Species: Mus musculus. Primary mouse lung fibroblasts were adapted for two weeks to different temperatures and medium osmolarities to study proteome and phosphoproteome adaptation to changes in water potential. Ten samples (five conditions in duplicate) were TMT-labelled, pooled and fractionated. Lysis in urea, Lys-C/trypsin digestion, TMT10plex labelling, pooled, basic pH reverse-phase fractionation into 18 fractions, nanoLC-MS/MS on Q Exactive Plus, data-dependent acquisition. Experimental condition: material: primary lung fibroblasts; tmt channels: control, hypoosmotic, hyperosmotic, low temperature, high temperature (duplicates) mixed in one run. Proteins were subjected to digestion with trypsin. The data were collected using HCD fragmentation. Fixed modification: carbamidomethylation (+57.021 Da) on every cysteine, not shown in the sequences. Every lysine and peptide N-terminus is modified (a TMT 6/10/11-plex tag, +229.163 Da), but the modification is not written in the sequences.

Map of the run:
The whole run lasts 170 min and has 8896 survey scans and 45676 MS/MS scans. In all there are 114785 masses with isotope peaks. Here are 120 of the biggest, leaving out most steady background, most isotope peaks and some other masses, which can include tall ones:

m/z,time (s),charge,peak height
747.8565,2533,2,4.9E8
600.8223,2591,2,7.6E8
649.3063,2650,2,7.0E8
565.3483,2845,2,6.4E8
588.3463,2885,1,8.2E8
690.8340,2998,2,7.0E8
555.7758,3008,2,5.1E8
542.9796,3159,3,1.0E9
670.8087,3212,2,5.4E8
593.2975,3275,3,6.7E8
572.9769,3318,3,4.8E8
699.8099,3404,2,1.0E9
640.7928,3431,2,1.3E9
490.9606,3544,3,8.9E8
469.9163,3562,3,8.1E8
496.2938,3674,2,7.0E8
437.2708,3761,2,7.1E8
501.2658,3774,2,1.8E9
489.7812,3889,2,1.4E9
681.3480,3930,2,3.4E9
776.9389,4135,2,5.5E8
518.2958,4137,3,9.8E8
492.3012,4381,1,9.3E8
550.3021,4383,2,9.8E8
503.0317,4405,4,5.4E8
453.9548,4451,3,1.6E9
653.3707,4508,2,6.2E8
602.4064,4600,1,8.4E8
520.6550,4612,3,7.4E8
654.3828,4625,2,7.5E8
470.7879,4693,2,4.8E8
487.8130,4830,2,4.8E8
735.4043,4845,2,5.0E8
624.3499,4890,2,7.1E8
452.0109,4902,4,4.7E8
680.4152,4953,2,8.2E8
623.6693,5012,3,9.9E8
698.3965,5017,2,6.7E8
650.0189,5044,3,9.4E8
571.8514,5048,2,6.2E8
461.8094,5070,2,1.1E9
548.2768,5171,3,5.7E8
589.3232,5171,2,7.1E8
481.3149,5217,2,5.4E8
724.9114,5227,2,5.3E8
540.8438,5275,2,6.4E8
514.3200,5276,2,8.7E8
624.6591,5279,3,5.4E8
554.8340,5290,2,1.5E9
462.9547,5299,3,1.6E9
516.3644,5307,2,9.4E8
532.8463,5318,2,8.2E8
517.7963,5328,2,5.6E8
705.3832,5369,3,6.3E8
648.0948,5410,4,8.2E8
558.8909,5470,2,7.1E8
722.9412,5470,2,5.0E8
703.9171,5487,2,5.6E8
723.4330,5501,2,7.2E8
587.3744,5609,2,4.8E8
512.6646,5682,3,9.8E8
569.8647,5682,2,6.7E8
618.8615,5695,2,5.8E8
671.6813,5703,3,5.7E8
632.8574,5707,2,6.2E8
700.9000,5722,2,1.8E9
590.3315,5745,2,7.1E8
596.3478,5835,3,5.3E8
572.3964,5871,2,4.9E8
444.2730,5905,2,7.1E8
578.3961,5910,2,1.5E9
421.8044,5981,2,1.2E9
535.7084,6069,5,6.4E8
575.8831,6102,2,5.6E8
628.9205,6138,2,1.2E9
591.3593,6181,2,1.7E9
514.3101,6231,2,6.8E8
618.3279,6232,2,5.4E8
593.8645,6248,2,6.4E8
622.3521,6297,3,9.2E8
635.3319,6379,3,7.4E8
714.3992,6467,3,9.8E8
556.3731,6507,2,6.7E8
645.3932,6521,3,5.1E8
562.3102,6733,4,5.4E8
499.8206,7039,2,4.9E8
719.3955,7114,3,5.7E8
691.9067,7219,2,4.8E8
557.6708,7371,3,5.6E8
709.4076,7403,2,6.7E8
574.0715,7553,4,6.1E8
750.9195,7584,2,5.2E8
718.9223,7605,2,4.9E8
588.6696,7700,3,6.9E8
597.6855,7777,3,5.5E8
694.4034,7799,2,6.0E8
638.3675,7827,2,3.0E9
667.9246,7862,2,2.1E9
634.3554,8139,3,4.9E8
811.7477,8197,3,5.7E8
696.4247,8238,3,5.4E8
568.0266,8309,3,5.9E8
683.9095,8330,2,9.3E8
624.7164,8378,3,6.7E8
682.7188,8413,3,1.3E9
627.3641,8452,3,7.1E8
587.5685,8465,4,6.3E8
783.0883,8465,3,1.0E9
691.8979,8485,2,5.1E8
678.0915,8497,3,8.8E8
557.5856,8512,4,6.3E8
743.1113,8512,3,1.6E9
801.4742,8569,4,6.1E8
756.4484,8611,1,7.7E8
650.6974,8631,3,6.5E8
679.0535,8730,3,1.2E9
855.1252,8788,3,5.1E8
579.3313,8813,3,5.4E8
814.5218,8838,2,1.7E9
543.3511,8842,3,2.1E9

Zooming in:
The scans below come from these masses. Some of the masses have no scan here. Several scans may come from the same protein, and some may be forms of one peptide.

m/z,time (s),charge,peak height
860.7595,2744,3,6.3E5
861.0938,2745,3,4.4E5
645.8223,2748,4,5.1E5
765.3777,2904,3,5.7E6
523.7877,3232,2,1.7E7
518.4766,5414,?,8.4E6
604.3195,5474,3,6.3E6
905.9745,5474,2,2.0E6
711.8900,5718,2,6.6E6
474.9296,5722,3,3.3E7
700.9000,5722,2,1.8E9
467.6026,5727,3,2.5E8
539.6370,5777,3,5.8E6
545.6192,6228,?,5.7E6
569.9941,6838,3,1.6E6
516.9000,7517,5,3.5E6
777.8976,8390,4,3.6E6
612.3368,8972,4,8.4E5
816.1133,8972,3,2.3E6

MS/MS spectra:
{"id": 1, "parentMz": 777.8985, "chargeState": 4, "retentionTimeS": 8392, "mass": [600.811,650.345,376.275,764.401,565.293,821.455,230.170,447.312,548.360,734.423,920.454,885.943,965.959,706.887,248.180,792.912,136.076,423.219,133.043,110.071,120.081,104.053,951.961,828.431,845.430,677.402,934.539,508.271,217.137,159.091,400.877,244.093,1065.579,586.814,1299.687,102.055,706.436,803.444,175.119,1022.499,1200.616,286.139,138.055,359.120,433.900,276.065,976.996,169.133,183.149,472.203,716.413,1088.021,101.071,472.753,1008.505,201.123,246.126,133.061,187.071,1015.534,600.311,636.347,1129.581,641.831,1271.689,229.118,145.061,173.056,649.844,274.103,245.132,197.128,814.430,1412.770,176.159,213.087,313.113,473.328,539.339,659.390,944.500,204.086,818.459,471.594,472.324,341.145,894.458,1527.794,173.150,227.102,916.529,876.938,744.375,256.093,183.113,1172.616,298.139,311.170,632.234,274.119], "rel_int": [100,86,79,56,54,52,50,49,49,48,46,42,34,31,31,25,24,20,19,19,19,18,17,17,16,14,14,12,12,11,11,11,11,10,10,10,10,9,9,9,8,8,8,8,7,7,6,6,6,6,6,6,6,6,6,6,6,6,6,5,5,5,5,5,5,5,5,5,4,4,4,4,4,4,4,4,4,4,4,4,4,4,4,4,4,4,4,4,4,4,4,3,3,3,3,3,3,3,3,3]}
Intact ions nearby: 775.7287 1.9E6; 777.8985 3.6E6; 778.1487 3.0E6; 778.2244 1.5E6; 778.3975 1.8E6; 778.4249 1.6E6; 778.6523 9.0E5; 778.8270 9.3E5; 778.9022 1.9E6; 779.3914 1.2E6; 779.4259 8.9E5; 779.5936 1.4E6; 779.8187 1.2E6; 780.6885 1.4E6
Candidate: RAEGSDVANAVLDGADCIMLSGETAK [near certain, 99%]
Source protein: Pyruvate kinase PKM (Pkm, P52480)
Assigned peaks:
| m/z | ion |
|---|---|
| 102.055 | Imm-E |
| 104.053 | Imm-M |
| 133.043 | Imm-C(cam) |
| 145.061 | GS internal |
| 173.056 | DG internal |
| 183.113 | LS-H2O internal |
| 187.071 | EG internal |
| 201.123 | LS internal |
| 217.137 | IM-CO internal |
| 229.118 | LD internal |
| 230.170 | cleaved tag |
| 244.093 | DGA internal |
| 245.132 | IM internal |
| 256.093 | EGS-H2O internal |
| 274.103 | EGS internal |
| 276.065 | DC internal |
| 286.139 | DVA internal |
| 359.120 | DGAD internal |
| 376.275 | y1 |
| 423.219 | b6++ |
| 447.312 | y2 |
| 472.753 | b7++ |
| 508.271 | b8++ |
| 548.360 | y3 |
| 565.293 | b9++ |
| 600.811 | b10++ |
| 641.831 | b11-NH3++ |
| 650.345 | b11++ |
| 659.390 | y4-H2O |
| 677.402 | y4 |
| 706.887 | b12++ |
| 716.413 | y5-H2O |
| 734.423 | y5 |
| 764.401 | b13++ |
| 792.912 | b14++ |
| 803.444 | y6-H2O |
| 821.455 | y6 |
| 828.431 | b15++ |
| 845.430 | b6 |
| 876.938 | b16-H2O++ |
| 885.943 | b16++ |
| 916.529 | y7-H2O |
| 934.539 | y7 |
| 944.500 | b7 |
| 965.959 | b17++ |
| 1015.534 | b8 |
| 1022.499 | b18++ |
| 1065.579 | y8 |
| 1088.021 | b19++ |
| 1129.581 | b9 |
| 1172.616 | a10 |
| 1200.616 | b10 |
| 1271.689 | a11 |
| 1299.687 | b11 |
| 1412.770 | b12 |
| 1527.794 | b13 |

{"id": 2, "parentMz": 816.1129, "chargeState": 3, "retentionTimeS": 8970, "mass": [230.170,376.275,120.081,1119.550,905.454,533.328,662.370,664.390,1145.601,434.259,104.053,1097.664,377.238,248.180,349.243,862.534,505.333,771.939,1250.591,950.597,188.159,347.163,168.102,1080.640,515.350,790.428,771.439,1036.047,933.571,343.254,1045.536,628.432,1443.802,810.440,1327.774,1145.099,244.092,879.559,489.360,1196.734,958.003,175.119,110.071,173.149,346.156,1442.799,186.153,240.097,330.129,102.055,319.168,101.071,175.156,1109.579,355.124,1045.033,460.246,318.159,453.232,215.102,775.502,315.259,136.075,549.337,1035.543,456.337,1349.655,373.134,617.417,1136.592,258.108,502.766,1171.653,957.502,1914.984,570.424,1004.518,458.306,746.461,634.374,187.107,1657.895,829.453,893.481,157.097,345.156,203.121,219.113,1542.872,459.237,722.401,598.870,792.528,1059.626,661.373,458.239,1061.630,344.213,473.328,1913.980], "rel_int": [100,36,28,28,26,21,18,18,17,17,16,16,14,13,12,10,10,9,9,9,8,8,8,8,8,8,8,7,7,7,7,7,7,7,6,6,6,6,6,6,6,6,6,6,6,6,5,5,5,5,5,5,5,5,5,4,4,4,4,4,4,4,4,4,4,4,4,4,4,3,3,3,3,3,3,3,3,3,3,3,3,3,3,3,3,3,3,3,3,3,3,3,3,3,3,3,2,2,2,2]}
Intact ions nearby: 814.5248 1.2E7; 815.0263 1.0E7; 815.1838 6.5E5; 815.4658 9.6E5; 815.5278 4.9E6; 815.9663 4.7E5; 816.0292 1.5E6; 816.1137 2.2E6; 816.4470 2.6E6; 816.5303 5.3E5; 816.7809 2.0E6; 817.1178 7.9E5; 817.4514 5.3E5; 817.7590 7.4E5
Candidate: FGVEQDVDMVFASFIRK [near certain, 99%]
Source protein: Pyruvate kinase PKM (Pkm, P52480)
Assigned peaks:
| m/z | ion |
|---|---|
| 101.071 | Imm-Q |
| 102.055 | Imm-E |
| 104.053 | Imm-M |
| 120.081 | Imm-F |
| 157.097 | GV internal |
| 187.107 | DV-CO internal |
| 215.102 | DV internal |
| 219.113 | FA internal |
| 230.170 | cleaved tag |
| 240.097 | EQ-H2O internal |
| 244.092 | QD internal |
| 258.108 | EQ internal |
| 330.129 | DVD internal |
| 349.243 | a1 |
| 355.124 | EQD-H2O internal |
| 373.134 | EQD internal |
| 376.275 | y1 |
| 377.238 | b1 |
| 434.259 | b2 |
| 505.333 | a3 |
| 515.350 | y2-NH3 |
| 533.328 | b3 |
| 549.337 | y7++ |
| 598.870 | y8++ |
| 628.432 | y3-NH3 |
| 634.374 | a4 |
| 662.370 | b4 |
| 664.390 | y9++ |
| 771.439 | y11++ |
| 771.939 | y11++ 13C |
| 775.502 | y4-NH3 |
| 790.428 | b5 |
| 792.528 | y4 |
| 810.440 | precursor-NH3+++ |
| 862.534 | y5-NH3 |
| 879.559 | y5 |
| 905.454 | b6 |
| 933.571 | y6-NH3 |
| 950.597 | y6 |
| 957.502 | y14++ |
| 958.003 | y14++ 13C |
| 1004.518 | b7 |
| 1035.543 | y16++ |
| 1036.047 | y16++ 13C |
| 1080.640 | y7-NH3 |
| 1097.664 | y7 |
| 1119.550 | b8 |
| 1196.734 | y8 |
| 1250.591 | b9 |
| 1327.774 | y9 |
| 1349.655 | b10 |
| 1442.799 | y10 |
| 1443.802 | y10 13C |
| 1913.980 | y14 |
| 1914.984 | y14 13C |

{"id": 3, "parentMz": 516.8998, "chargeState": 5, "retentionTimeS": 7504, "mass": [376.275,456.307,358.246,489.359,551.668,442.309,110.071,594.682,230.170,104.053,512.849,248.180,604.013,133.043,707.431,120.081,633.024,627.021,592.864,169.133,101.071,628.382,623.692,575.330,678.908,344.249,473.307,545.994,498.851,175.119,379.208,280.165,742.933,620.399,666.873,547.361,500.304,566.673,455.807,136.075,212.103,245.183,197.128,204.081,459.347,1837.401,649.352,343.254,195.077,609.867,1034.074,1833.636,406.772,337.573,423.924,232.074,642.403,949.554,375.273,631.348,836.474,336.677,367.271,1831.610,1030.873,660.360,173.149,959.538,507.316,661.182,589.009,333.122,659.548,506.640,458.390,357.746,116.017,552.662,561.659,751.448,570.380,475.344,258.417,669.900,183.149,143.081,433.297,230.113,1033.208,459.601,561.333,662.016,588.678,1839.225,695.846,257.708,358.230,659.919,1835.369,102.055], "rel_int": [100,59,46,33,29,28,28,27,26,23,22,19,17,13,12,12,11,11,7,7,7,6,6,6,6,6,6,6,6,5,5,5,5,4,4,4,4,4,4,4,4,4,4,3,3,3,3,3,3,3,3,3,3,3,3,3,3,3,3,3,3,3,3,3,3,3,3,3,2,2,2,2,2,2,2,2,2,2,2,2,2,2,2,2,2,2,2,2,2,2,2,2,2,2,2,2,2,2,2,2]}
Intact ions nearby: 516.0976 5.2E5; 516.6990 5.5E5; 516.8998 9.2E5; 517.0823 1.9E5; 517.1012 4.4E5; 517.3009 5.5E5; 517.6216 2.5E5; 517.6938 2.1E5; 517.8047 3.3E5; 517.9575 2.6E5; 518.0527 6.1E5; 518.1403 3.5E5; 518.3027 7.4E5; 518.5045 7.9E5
Candidate: AGKPVICATQM[+15.9949]LESMIK [very likely, 90%]
Source protein: Pyruvate kinase PKM (Pkm, P52480)
Assigned peaks:
| m/z | ion |
|---|---|
| 101.071 | Imm-Q |
| 102.055 | Imm-E |
| 104.053 | Imm-M |
| 133.043 | Imm-C(cam) |
| 169.133 | PV-CO internal |
| 197.128 | PV internal |
| 204.081 | CA-CO internal |
| 212.103 | TQ-H2O internal |
| 230.113 | TQ internal |
| 230.170 | cleaved tag |
| 232.074 | CA internal |
| 245.183 | y2++ |
| 333.122 | CAT internal |
| 358.230 | b2 |
| 358.246 | b3++ |
| 376.275 | y1 |
| 406.772 | b4++ |
| 456.307 | b5++ |
| 489.359 | y2 |
| 512.849 | b6++ |
| 592.864 | b7++ |
| 620.399 | y3 |
| 628.382 | b8++ |
| 669.900 | b9-H2O++ |
| 678.908 | b9++ |
| 707.431 | y4 |
| 742.933 | b10++ |
| 836.474 | y5 |
| 949.554 | y6 |

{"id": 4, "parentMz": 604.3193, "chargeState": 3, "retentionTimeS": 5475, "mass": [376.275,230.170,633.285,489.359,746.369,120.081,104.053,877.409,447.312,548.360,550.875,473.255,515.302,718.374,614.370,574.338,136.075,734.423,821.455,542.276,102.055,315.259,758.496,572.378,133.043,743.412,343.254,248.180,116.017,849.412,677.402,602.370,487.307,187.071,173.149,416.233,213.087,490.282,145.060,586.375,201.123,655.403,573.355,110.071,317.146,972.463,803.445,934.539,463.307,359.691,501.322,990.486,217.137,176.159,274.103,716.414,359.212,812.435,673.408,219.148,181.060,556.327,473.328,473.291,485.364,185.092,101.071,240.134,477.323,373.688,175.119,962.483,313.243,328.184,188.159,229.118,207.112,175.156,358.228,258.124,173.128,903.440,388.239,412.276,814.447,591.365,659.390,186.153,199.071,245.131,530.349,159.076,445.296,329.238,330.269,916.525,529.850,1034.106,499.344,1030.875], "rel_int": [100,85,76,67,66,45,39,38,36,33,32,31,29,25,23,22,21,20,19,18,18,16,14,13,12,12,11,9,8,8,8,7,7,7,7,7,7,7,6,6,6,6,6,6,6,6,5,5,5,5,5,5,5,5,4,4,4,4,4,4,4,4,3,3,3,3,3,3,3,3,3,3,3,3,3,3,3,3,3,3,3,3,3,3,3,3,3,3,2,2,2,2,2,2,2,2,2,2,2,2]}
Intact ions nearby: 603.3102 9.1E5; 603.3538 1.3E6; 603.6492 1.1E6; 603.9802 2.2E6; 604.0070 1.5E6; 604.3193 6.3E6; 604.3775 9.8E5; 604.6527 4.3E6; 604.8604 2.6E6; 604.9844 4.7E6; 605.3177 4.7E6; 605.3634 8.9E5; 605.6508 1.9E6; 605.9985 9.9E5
Against scan 1, this peptide measures about 1297.63 Da lighter. The peaks in common include scan 1's y1, y2, y3, y4, y5, y6 and y7.
Candidate: GADCIMLSGETAK [near certain, 99%]
Source protein: Pyruvate kinase PKM (Pkm, P52480) (or a close relative)
Assigned peaks:
| m/z | ion |
|---|---|
| 102.055 | Imm-E |
| 104.053 | Imm-M |
| 133.043 | Imm-C(cam) |
| 145.060 | SG internal |
| 159.076 | AD-CO internal |
| 173.128 | LS-CO internal |
| 187.071 | AD internal |
| 201.123 | LS internal |
| 217.137 | IM-CO internal |
| 230.170 | cleaved tag |
| 245.131 | IM internal |
| 274.103 | SGE internal |
| 358.228 | b2 |
| 376.275 | y1 |
| 447.312 | y2 |
| 473.255 | b3 |
| 530.349 | y3-H2O |
| 548.360 | y3 |
| 633.285 | b4 |
| 659.390 | y4-H2O |
| 677.402 | y4 |
| 716.414 | y5-H2O |
| 718.374 | a5 |
| 734.423 | y5 |
| 746.369 | b5 |
| 803.445 | y6-H2O |
| 821.455 | y6 |
| 849.412 | a6 |
| 877.409 | b6 |
| 916.525 | y7-H2O |
| 934.539 | y7 |
| 990.486 | b7 |

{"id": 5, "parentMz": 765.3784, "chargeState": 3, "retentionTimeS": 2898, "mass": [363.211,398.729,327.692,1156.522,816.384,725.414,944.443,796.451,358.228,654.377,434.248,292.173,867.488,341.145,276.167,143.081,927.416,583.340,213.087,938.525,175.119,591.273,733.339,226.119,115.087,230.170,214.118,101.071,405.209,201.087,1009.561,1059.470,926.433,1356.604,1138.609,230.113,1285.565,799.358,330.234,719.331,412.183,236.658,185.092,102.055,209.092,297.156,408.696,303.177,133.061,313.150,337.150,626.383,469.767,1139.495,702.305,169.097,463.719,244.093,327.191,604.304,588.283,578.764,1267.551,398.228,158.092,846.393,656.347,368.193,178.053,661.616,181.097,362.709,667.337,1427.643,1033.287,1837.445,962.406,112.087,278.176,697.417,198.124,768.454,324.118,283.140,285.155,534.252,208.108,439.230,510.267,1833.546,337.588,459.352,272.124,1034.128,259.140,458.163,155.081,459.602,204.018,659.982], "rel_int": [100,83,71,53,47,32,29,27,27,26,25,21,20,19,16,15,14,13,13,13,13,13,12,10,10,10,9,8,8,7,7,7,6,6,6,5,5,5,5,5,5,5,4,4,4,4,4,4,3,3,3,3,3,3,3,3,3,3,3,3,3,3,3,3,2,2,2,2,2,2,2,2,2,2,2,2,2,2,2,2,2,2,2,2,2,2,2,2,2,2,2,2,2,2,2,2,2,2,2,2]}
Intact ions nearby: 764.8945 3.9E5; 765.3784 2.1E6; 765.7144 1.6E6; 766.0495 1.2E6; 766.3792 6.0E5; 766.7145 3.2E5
Candidate: QPQAAAAAAEPDQPQGEETR [near certain, 99%]
Source protein: A disintegrin and metalloproteinase with thrombospondin motifs 5 (Adamts5, Q9R001)
Assigned peaks:
| m/z | ion |
|---|---|
| 101.071 | Imm-Q |
| 102.055 | Imm-E |
| 112.087 | Imm-R-NH3 |
| 115.087 | AA-CO internal |
| 143.081 | AA internal |
| 158.092 | y1-NH3 |
| 175.119 | y1 |
| 185.092 | PD-CO internal |
| 198.124 | PQ-CO internal |
| 201.087 | AE internal |
| 213.087 | PD internal |
| 214.118 | AAA internal |
| 226.119 | PQ internal |
| 230.170 | cleaved tag |
| 244.093 | DQ internal |
| 259.140 | y2-NH3 |
| 272.124 | AAE internal |
| 276.167 | y2 |
| 283.140 | PQG internal |
| 285.155 | AAAA internal |
| 297.156 | PQA internal |
| 330.234 | a1 |
| 341.145 | PDQ internal |
| 358.228 | b1 |
| 368.193 | PQAA internal |
| 405.209 | y3 |
| 408.696 | y7++ |
| 412.183 | PQGE internal |
| 439.230 | PQAAA internal |
| 463.719 | y8-H2O++ |
| 510.267 | PQAAAA internal |
| 534.252 | y4 |
| 578.764 | y10++ |
| 583.340 | b3 |
| 591.273 | y5 |
| 626.383 | a4 |
| 654.377 | b4 |
| 697.417 | a5 |
| 702.305 | y6-NH3 |
| 719.331 | y6 |
| 725.414 | b5 |
| 768.454 | a6 |
| 796.451 | b6 |
| 799.358 | y7-NH3 |
| 816.384 | y7 |
| 867.488 | b7 |
| 926.433 | y8-H2O |
| 927.416 | y8-NH3 |
| 938.525 | b8 |
| 944.443 | y8 |
| 1009.561 | b9 |
| 1059.470 | y9 |
| 1138.609 | b10 |
| 1139.495 | y10-NH3 |
| 1156.522 | y10 |
| 1267.551 | y11-H2O |
| 1285.565 | y11 |
| 1356.604 | y12 |
| 1427.643 | y13 |

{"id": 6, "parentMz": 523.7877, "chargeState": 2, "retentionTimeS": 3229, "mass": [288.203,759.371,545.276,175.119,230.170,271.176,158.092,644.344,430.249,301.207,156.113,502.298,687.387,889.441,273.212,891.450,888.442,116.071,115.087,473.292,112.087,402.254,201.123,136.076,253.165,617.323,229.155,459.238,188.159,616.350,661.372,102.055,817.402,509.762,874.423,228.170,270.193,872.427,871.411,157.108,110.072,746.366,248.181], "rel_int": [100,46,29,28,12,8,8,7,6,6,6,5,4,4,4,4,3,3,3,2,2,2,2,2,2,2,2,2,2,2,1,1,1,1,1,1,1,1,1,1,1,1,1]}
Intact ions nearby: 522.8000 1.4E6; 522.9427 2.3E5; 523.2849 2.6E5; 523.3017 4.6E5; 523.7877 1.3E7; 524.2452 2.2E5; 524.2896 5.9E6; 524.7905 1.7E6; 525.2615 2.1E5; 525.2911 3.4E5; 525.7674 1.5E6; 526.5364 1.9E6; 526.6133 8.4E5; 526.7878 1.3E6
Candidate: AEDVDLR [near certain, 99%]
Source protein: Pyruvate kinase PKM (Pkm, P52480)
Assigned peaks:
| m/z | ion |
|---|---|
| 102.055 | Imm-E |
| 112.087 | Imm-R-NH3 |
| 157.108 | y1-H2O |
| 158.092 | y1-NH3 |
| 175.119 | y1 |
| 230.170 | cleaved tag |
| 270.193 | y2-H2O |
| 271.176 | y2-NH3 |
| 273.212 | a1 |
| 288.203 | y2 |
| 301.207 | b1 |
| 402.254 | a2 |
| 430.249 | b2 |
| 502.298 | y4 |
| 545.276 | b3 |
| 616.350 | a4 |
| 617.323 | y5 |
| 644.344 | b4 |
| 746.366 | y6 |
| 759.371 | b5 |

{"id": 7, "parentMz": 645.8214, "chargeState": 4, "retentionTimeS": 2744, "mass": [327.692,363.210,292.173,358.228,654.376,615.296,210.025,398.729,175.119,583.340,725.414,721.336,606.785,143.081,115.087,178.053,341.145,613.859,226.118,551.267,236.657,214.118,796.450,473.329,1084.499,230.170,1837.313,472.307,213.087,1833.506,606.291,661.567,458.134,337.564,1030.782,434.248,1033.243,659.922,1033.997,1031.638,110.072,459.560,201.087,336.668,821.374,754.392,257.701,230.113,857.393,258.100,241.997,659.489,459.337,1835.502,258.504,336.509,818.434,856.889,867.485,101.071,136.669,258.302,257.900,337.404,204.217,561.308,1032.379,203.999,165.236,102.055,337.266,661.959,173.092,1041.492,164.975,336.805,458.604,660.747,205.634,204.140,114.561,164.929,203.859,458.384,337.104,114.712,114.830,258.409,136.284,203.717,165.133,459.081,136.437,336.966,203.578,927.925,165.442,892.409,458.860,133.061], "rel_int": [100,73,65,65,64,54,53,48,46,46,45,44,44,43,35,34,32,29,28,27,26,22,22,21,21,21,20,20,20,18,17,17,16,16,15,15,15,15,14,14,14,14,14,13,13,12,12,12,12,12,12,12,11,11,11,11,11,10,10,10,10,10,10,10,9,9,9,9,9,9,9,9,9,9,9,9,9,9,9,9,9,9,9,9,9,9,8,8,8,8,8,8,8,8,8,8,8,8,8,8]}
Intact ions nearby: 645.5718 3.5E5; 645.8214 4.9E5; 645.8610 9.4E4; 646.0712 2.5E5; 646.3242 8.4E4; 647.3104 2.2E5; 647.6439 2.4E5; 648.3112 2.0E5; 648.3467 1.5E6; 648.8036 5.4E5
Candidate: QPQAAAAAAEPDQPQGEETRER with an M+1 precursor [near certain, 99%]
Source protein: A disintegrin and metalloproteinase with thrombospondin motifs 5 (Adamts5, Q9R001)
Assigned peaks:
| m/z | ion |
|---|---|
| 101.071 | Imm-Q |
| 102.055 | Imm-E |
| 175.119 | y1 |
| 214.118 | AAA internal |
| 230.170 | cleaved tag |
| 341.145 | PDQ internal |
| 358.228 | b1 |
| 551.267 | y9++ |
| 561.308 | y4 |
| 583.340 | b3 |
| 606.291 | y10-H2O++ |
| 606.785 | y10-NH3++ |
| 615.296 | y10++ |
| 654.376 | b4 |
| 721.336 | y12++ |
| 725.414 | b5 |
| 796.450 | b6 |
| 821.374 | y14++ |
| 856.889 | y15++ |
| 857.393 | y15++ 13C |
| 867.485 | b7 |
| 892.409 | y16++ |
| 927.925 | y17++ |
| 1084.499 | y9-NH3 |

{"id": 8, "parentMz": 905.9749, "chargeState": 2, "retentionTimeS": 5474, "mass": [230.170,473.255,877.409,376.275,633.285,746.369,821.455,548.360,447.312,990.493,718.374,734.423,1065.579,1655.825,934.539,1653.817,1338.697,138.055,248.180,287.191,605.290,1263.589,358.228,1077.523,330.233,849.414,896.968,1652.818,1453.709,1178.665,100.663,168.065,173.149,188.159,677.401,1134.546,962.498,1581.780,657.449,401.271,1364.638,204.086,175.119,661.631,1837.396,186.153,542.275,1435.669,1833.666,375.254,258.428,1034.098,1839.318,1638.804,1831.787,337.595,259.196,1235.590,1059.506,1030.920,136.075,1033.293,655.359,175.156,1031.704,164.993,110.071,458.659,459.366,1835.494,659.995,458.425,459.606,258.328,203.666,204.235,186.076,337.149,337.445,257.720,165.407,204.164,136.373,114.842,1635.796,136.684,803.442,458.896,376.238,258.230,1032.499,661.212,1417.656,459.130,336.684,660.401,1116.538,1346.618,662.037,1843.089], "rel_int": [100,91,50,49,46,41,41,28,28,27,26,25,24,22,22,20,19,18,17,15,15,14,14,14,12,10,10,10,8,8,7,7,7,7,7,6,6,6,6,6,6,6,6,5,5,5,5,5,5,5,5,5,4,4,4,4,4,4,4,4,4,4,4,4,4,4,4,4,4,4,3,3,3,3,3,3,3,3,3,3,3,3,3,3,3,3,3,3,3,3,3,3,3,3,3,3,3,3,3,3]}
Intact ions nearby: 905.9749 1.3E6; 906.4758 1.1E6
Same neutral mass as scan 4, at another charge and at about the same time. Recurring here: scan 4's b7, y1, y2, y3, y4, y5, y6 and y7.
Candidate: GADCIMLSGETAK [near certain, 99%]
Source protein: Pyruvate kinase PKM (Pkm, P52480) (or a close relative)
Assigned peaks:
| m/z | ion |
|---|---|
| 230.170 | cleaved tag |
| 259.196 | a1 |
| 287.191 | b1 |
| 330.233 | a2 |
| 358.228 | b2 |
| 376.275 | y1 |
| 447.312 | y2 |
| 473.255 | b3 |
| 548.360 | y3 |
| 605.290 | a4 |
| 633.285 | b4 |
| 677.401 | y4 |
| 718.374 | a5 |
| 734.423 | y5 |
| 746.369 | b5 |
| 803.442 | y6-H2O |
| 821.455 | y6 |
| 849.414 | a6 |
| 877.409 | b6 |
| 896.968 | precursor-H2O++ |
| 934.539 | y7 |
| 962.498 | a7 |
| 990.493 | b7 |
| 1059.506 | b8-H2O |
| 1065.579 | y8 |
| 1077.523 | b8 |
| 1116.538 | b9-H2O |
| 1134.546 | b9 |
| 1178.665 | y9 |
| 1235.590 | a10 |
| 1263.589 | b10 |
| 1338.697 | y10 |
| 1346.618 | b11-H2O |
| 1364.638 | b11 |
| 1417.656 | b12-H2O |
| 1435.669 | b12 |
| 1453.709 | y11 |

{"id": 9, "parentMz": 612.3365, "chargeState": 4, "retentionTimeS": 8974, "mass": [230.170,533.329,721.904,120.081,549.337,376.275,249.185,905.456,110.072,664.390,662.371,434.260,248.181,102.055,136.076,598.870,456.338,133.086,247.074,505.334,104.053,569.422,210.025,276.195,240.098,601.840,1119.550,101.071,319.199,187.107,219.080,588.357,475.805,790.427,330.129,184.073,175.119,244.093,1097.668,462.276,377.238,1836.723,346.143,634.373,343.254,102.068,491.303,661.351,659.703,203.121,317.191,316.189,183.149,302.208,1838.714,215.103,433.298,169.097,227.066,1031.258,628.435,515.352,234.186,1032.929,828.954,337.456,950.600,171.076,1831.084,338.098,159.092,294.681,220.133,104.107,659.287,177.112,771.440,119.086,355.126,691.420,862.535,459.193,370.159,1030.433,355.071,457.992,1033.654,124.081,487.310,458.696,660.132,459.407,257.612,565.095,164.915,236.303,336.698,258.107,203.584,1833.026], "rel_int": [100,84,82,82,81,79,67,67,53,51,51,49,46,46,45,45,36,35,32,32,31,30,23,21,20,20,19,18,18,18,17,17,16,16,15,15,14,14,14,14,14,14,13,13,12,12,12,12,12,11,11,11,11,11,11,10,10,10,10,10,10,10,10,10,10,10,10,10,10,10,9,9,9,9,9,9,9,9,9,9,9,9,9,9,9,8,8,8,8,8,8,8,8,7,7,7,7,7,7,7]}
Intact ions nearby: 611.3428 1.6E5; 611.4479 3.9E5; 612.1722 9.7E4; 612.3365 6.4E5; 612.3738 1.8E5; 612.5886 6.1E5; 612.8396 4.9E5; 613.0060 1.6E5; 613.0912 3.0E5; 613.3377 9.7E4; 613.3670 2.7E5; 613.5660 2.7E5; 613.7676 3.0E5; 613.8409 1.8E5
The same neutral mass as scan 2, at another charge and at about the same time. Shared peaks include scan 2's b8, y1, y6, y7, y7++, y8++, y9++ and y11++.
Candidate: FGVEQDVDMVFASFIRK [near certain, 99%]
Source protein: Pyruvate kinase PKM (Pkm, P52480)
Assigned peaks:
| m/z | ion |
|---|---|
| 101.071 | Imm-Q |
| 102.055 | Imm-E |
| 104.053 | Imm-M |
| 120.081 | Imm-F |
| 187.107 | DV-CO internal |
| 215.103 | DV internal |
| 219.080 | DM-CO internal |
| 230.170 | cleaved tag |
| 240.098 | EQ-H2O internal |
| 244.093 | QD internal |
| 247.074 | DM internal |
| 258.107 | EQ internal |
| 330.129 | DVD internal |
| 346.143 | VDM internal |
| 376.275 | y1 |
| 377.238 | b1 |
| 434.260 | b2 |
| 475.805 | y6++ |
| 505.334 | a3 |
| 515.352 | y2-NH3 |
| 533.329 | b3 |
| 549.337 | y7++ |
| 598.870 | y8++ |
| 628.435 | y3-NH3 |
| 634.373 | a4 |
| 662.371 | b4 |
| 664.390 | y9++ |
| 721.904 | y10++ |
| 771.440 | y11++ |
| 790.427 | b5 |
| 828.954 | y12++ |
| 862.535 | y5-NH3 |
| 905.456 | b6 |
| 950.600 | y6 |
| 1097.668 | y7 |
| 1119.550 | b8 |

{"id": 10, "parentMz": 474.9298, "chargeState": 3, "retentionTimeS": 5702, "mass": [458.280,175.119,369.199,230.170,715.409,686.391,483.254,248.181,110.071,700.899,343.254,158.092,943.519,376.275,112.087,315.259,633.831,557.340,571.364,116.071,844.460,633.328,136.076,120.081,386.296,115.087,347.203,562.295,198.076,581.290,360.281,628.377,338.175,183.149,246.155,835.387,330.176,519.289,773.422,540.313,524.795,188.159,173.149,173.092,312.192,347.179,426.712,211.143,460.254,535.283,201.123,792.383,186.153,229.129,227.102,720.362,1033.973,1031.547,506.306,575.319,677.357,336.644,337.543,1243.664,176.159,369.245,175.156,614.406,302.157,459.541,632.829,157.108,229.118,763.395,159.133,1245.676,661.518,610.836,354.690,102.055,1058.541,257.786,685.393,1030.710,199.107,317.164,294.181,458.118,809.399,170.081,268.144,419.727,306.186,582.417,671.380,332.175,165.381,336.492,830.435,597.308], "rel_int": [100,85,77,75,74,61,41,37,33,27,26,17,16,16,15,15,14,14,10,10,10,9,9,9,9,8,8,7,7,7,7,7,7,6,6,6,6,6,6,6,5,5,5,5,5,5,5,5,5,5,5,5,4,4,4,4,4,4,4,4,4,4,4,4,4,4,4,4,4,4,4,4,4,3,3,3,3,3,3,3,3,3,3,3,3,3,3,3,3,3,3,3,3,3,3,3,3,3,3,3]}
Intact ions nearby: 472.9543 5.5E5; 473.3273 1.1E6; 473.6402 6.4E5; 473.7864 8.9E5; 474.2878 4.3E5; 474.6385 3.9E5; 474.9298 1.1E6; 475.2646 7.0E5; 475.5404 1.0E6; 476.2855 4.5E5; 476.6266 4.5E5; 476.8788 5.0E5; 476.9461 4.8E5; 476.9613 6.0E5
Candidate: LDIDSAPITAR and a sodium ion in place of a proton (+21.982 Da), position not fixed by the fragments [very likely, 90%]
Source protein: Pyruvate kinase PKM (Pkm, P52480)
Assigned peaks:
| m/z | ion |
|---|---|
| 112.087 | Imm-R-NH3 |
| 157.108 | y1-H2O |
| 158.092 | y1-NH3 |
| 175.119 | y1 |
| 229.129 | y2-NH3 |
| 230.170 | cleaved tag |
| 246.155 | y2 |
| 294.181 | PIT-H2O internal |
| 312.192 | PIT internal |
| 315.259 | a1 |
| 330.176 | y3-NH3 |
| 343.254 | b1 |
| 347.203 | y3 |
| 426.712 | y8++ |
| 458.280 | b2 |
| 483.254 | y9++ |
| 540.313 | y5-NH3 |
| 557.340 | y5 |
| 571.364 | b3 |
| 628.377 | y6 |
| 715.409 | y7 |
| 835.387 | y8-NH3 |

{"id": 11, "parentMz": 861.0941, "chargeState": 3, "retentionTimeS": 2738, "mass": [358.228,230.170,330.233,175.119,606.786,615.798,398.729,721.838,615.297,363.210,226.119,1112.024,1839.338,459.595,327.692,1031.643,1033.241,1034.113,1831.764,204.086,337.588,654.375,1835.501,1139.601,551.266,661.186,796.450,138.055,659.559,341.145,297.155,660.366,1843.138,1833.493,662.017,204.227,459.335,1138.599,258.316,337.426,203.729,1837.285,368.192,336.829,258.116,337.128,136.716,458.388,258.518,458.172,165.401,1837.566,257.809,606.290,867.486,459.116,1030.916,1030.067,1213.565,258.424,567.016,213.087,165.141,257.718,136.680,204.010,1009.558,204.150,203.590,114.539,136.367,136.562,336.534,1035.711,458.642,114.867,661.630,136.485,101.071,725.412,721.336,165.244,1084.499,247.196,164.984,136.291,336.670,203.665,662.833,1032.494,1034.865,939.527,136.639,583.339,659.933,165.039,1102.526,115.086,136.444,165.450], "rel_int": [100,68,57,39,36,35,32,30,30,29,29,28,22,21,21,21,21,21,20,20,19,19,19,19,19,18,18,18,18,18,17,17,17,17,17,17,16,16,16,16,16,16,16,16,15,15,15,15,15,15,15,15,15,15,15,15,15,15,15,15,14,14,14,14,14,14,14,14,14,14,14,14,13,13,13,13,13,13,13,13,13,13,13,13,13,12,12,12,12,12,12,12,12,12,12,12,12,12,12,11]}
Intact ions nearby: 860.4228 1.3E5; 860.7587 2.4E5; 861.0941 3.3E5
Candidate: QPQAAAAAAEPDQPQGEETRER with an M+2 precursor [near certain, 99%]
Source protein: A disintegrin and metalloproteinase with thrombospondin motifs 5 (Adamts5, Q9R001)
Assigned peaks:
| m/z | ion |
|---|---|
| 101.071 | Imm-Q |
| 175.119 | y1 |
| 230.170 | cleaved tag |
| 297.155 | PQA internal |
| 330.233 | a1 |
| 336.670 | y5-H2O++ |
| 341.145 | PDQ internal |
| 358.228 | b1 |
| 368.192 | PQAA internal |
| 551.266 | y9++ |
| 583.339 | b3 |
| 606.290 | y10-H2O++ |
| 606.786 | y10-NH3++ |
| 615.297 | y10++ |
| 615.798 | y10++ 13C |
| 654.375 | b4 |
| 721.336 | y12++ |
| 721.838 | y12++ 13C |
| 725.412 | b5 |
| 796.450 | b6 |
| 867.486 | b7 |
| 1009.558 | b9 |
| 1084.499 | y9-NH3 |
| 1102.526 | y21-H2O++ |
| 1138.599 | b10 |
| 1139.601 | b10 13C |

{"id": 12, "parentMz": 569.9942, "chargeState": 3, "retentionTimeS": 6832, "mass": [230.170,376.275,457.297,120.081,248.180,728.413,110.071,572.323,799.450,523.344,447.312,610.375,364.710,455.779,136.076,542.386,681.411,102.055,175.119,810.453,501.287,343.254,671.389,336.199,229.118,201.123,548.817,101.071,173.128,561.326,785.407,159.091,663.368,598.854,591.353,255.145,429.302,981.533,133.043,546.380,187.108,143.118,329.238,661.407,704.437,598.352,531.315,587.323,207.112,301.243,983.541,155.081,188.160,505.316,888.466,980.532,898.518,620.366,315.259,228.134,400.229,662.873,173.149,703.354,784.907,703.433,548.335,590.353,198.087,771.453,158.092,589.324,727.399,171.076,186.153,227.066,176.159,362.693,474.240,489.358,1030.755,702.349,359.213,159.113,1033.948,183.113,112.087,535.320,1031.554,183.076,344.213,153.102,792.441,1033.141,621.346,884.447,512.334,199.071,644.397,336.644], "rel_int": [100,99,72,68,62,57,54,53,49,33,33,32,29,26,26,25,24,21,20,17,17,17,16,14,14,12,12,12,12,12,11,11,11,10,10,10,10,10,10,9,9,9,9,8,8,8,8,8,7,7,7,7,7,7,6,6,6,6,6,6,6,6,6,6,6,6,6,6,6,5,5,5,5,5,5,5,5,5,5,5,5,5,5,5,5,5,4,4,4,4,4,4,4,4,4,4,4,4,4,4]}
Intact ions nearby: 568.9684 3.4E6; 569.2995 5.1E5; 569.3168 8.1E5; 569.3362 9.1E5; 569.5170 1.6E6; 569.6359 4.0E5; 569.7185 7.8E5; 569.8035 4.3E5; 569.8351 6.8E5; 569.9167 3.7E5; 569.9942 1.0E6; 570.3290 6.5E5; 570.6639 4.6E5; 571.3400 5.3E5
Candidate: EAAAVGAVEASFK [near certain, 99%]
Source protein: Pyruvate kinase PKM (Pkm, P52480)
Assigned peaks:
| m/z | ion |
|---|---|
| 102.055 | Imm-E |
| 120.081 | Imm-F |
| 228.134 | AVG internal |
| 230.170 | cleaved tag |
| 359.213 | b1 |
| 376.275 | y1 |
| 501.287 | b3 |
| 523.344 | y2 |
| 572.323 | b4 |
| 610.375 | y3 |
| 671.389 | b5 |
| 681.411 | y4 |
| 728.413 | b6 |
| 771.453 | a7 |
| 792.441 | y5-H2O |
| 799.450 | b7 |
| 810.453 | y5 |
| 898.518 | b8 |

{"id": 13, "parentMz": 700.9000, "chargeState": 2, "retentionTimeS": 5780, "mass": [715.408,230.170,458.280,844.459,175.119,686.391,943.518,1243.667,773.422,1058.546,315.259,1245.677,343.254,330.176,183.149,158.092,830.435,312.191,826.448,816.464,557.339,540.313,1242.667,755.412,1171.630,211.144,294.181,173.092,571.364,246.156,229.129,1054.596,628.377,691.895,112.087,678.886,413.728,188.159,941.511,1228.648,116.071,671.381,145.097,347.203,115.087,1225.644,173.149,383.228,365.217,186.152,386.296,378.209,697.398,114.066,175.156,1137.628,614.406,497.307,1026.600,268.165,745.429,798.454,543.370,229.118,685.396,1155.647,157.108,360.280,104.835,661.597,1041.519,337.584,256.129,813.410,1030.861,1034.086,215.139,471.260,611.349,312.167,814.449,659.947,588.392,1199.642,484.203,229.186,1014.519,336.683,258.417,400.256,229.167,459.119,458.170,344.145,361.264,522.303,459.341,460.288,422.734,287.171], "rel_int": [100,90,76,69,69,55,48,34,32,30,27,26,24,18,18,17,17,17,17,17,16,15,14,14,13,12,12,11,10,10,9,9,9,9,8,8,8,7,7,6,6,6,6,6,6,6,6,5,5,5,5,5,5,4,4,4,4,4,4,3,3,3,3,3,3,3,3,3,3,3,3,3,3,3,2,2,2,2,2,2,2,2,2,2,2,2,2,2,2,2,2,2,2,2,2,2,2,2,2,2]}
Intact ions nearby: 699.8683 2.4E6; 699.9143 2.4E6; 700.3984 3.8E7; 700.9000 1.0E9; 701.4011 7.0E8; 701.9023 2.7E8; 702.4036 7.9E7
Against scan 10, this peptide measures about 21.98 Da lighter. Shared peaks include scan 10's b2, b3, y1, y2, y3, y5, y6 and y7.
Candidate: LDIDSAPITAR [near certain, 99%]
Source protein: Pyruvate kinase PKM (Pkm, P52480)
Assigned peaks:
| m/z | ion |
|---|---|
| 112.087 | Imm-R-NH3 |
| 145.097 | TA-CO internal |
| 157.108 | y1-H2O |
| 158.092 | y1-NH3 |
| 173.092 | TA internal |
| 175.119 | y1 |
| 183.149 | PI-CO internal |
| 211.144 | PI internal |
| 215.139 | IT internal |
| 229.118 | DI internal |
| 229.129 | y2-NH3 |
| 230.170 | cleaved tag |
| 246.156 | y2 |
| 256.129 | SAP internal |
| 294.181 | PIT-H2O internal |
| 312.191 | PIT internal |
| 315.259 | a1 |
| 330.176 | y3-NH3 |
| 343.254 | b1 |
| 344.145 | DID internal |
| 347.203 | y3 |
| 383.228 | APIT internal |
| 458.280 | b2 |
| 460.288 | y4 |
| 540.313 | y5-NH3 |
| 543.370 | a3 |
| 557.339 | y5 |
| 571.364 | b3 |
| 611.349 | y6-NH3 |
| 628.377 | y6 |
| 686.391 | b4 |
| 691.895 | precursor-H2O++ |
| 697.398 | y7-H2O |
| 715.408 | y7 |
| 745.429 | a5 |
| 755.412 | b5-H2O |
| 773.422 | b5 |
| 813.410 | y8-NH3 |
| 816.464 | a6 |
| 826.448 | b6-H2O |
| 830.435 | y8 |
| 844.459 | b6 |
| 941.511 | b7 |
| 943.518 | y9 |
| 1026.600 | a8 |
| 1041.519 | y10-NH3 |
| 1054.596 | b8 |
| 1058.546 | y10 |
| 1137.628 | b9-H2O |
| 1155.647 | b9 |

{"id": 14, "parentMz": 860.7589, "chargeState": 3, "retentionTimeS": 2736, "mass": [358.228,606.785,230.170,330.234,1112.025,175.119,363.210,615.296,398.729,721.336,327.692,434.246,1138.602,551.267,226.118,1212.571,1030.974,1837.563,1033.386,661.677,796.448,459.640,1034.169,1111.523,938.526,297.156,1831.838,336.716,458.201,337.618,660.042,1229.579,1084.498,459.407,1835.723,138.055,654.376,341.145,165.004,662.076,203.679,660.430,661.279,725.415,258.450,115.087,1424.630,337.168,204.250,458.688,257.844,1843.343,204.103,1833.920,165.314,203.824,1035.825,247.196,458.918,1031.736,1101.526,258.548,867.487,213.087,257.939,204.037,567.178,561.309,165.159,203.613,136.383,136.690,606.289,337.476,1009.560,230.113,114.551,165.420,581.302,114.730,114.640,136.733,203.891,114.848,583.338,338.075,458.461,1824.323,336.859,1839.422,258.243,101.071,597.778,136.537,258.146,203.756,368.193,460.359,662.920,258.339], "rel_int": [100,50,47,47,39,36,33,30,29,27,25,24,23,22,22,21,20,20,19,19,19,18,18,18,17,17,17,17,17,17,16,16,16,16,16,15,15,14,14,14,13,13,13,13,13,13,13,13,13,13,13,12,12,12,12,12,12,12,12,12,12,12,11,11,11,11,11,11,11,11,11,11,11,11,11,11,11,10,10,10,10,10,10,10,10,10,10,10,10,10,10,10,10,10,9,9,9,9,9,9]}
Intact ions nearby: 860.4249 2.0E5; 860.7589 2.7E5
Candidate: QPQAAAAAAEPDQPQGEETRER with an M+1 precursor [near certain, 99%]
Source protein: A disintegrin and metalloproteinase with thrombospondin motifs 5 (Adamts5, Q9R001)
Assigned peaks:
| m/z | ion |
|---|---|
| 101.071 | Imm-Q |
| 175.119 | y1 |
| 230.170 | cleaved tag |
| 297.156 | PQA internal |
| 330.234 | a1 |
| 337.168 | y5-NH3++ |
| 341.145 | PDQ internal |
| 358.228 | b1 |
| 368.193 | PQAA internal |
| 551.267 | y9++ |
| 561.309 | y4 |
| 583.338 | b3 |
| 606.289 | y10-H2O++ |
| 606.785 | y10-NH3++ |
| 615.296 | y10++ |
| 654.376 | b4 |
| 721.336 | y12++ |
| 725.415 | b5 |
| 796.448 | b6 |
| 867.487 | b7 |
| 938.526 | b8 |
| 1009.560 | b9 |
| 1084.498 | y9-NH3 |
| 1101.526 | y9 |
| 1111.523 | y21++ |
| 1112.025 | y21++ 13C |
| 1138.602 | b10 |
| 1229.579 | y10 |
| 1424.630 | y12-NH3 |

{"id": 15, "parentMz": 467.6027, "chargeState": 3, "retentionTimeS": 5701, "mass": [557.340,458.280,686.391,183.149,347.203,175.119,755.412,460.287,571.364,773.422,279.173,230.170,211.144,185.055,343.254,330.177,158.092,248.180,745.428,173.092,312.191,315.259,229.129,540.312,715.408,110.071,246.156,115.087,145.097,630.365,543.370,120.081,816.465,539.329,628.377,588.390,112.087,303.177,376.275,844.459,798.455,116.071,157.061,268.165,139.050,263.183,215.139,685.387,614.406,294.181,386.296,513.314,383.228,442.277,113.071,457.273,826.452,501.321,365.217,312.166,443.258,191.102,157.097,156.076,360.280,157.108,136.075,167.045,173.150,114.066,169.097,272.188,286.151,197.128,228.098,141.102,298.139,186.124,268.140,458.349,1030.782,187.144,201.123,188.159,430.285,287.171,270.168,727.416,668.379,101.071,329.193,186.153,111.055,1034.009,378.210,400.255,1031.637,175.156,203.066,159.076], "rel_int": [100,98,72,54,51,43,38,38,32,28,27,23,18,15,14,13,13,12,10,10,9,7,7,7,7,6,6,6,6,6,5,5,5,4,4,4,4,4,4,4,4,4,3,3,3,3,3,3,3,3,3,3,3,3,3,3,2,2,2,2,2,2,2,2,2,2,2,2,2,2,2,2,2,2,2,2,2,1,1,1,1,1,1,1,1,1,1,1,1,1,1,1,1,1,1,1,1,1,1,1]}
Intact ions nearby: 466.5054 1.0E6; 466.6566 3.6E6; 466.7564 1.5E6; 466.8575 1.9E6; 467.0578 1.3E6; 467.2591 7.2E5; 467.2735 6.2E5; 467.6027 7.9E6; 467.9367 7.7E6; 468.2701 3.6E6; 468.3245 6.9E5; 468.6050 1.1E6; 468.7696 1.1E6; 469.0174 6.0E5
The same neutral mass as scan 13, in a different charge state. Shared peaks include scan 13's b6, y1, y2, y3, y4, y5, y6 and y7.
Candidate: LDIDSAPITAR [near certain, 99%]
Source protein: Pyruvate kinase PKM (Pkm, P52480)
Assigned peaks:
| m/z | ion |
|---|---|
| 112.087 | Imm-R-NH3 |
| 141.102 | AP-CO internal |
| 145.097 | TA-CO internal |
| 157.108 | y1-H2O |
| 158.092 | y1-NH3 |
| 159.076 | SA internal |
| 169.097 | AP internal |
| 173.092 | TA internal |
| 175.119 | y1 |
| 183.149 | PI-CO internal |
| 185.055 | DS-H2O internal |
| 187.144 | IT-CO internal |
| 197.128 | IT-H2O internal |
| 203.066 | DS internal |
| 211.144 | PI internal |
| 215.139 | IT internal |
| 229.129 | y2-NH3 |
| 230.170 | cleaved tag |
| 246.156 | y2 |
| 270.168 | y5-H2O++ |
| 279.173 | y5++ |
| 294.181 | PIT-H2O internal |
| 312.191 | PIT internal |
| 315.259 | a1 |
| 329.193 | y3-H2O |
| 330.177 | y3-NH3 |
| 343.254 | b1 |
| 347.203 | y3 |
| 383.228 | APIT internal |
| 430.285 | a2 |
| 442.277 | y4-H2O |
| 443.258 | y4-NH3 |
| 458.280 | b2 |
| 460.287 | y4 |
| 539.329 | y5-H2O |
| 540.312 | y5-NH3 |
| 543.370 | a3 |
| 557.340 | y5 |
| 571.364 | b3 |
| 628.377 | y6 |
| 668.379 | b4-H2O |
| 686.391 | b4 |
| 715.408 | y7 |
| 745.428 | a5 |
| 755.412 | b5-H2O |
| 773.422 | b5 |
| 816.465 | a6 |
| 826.452 | b6-H2O |
| 844.459 | b6 |

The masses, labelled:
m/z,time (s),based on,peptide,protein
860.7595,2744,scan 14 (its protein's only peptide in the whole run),QPQAAAAAAEPDQPQGEETRER with an M+1 precursor,Adamts5 (rests on one peptide)
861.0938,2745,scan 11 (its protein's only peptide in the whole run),QPQAAAAAAEPDQPQGEETRER with an M+2 precursor,Adamts5 (rests on one peptide)
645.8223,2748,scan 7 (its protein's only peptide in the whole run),QPQAAAAAAEPDQPQGEETRER with an M+1 precursor,Adamts5 (rests on one peptide)
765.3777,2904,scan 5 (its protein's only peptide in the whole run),QPQAAAAAAEPDQPQGEETR,Adamts5 (rests on one peptide)
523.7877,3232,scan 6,AEDVDLR,Pkm
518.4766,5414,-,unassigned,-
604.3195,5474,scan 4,GADCIMLSGETAK,Pkm (or a close relative)
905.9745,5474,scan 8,GADCIMLSGETAK,Pkm (or a close relative)
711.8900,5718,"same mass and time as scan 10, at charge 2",LDIDSAPITAR with a sodium ion in place of a proton (+21.982 Da); the site is not settled,Pkm
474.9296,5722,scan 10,"LDIDSAPITAR, carrying a sodium ion in place of a proton (+21.982 Da) at an undetermined site",Pkm
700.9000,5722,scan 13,LDIDSAPITAR,Pkm
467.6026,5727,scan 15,LDIDSAPITAR,Pkm
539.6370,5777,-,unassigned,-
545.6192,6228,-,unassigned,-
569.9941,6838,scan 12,EAAAVGAVEASFK,Pkm
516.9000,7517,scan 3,AGKPVICATQM[+15.9949]LESMIK,Pkm
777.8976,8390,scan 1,RAEGSDVANAVLDGADCIMLSGETAK,Pkm
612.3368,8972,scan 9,FGVEQDVDMVFASFIRK,Pkm
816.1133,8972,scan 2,FGVEQDVDMVFASFIRK,Pkm

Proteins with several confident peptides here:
- Scans 1, 2, 3, 4, 6, 8, 9, 10, 12, 13 and 15: 7 peptides of Pyruvate kinase PKM (Pkm, P52480). These scans cover residues 33-43, 231-247, 320-336, 342-367, 410-422 and 483-489 of its 531 residues. 1 of the peptides could also come from a close relative.
- Scans 5, 7, 11 and 14: 2 peptides of A disintegrin and metalloproteinase with thrombospondin motifs 5 (Adamts5, Q9R001). These scans cover residues 38-59 of its 930 residues.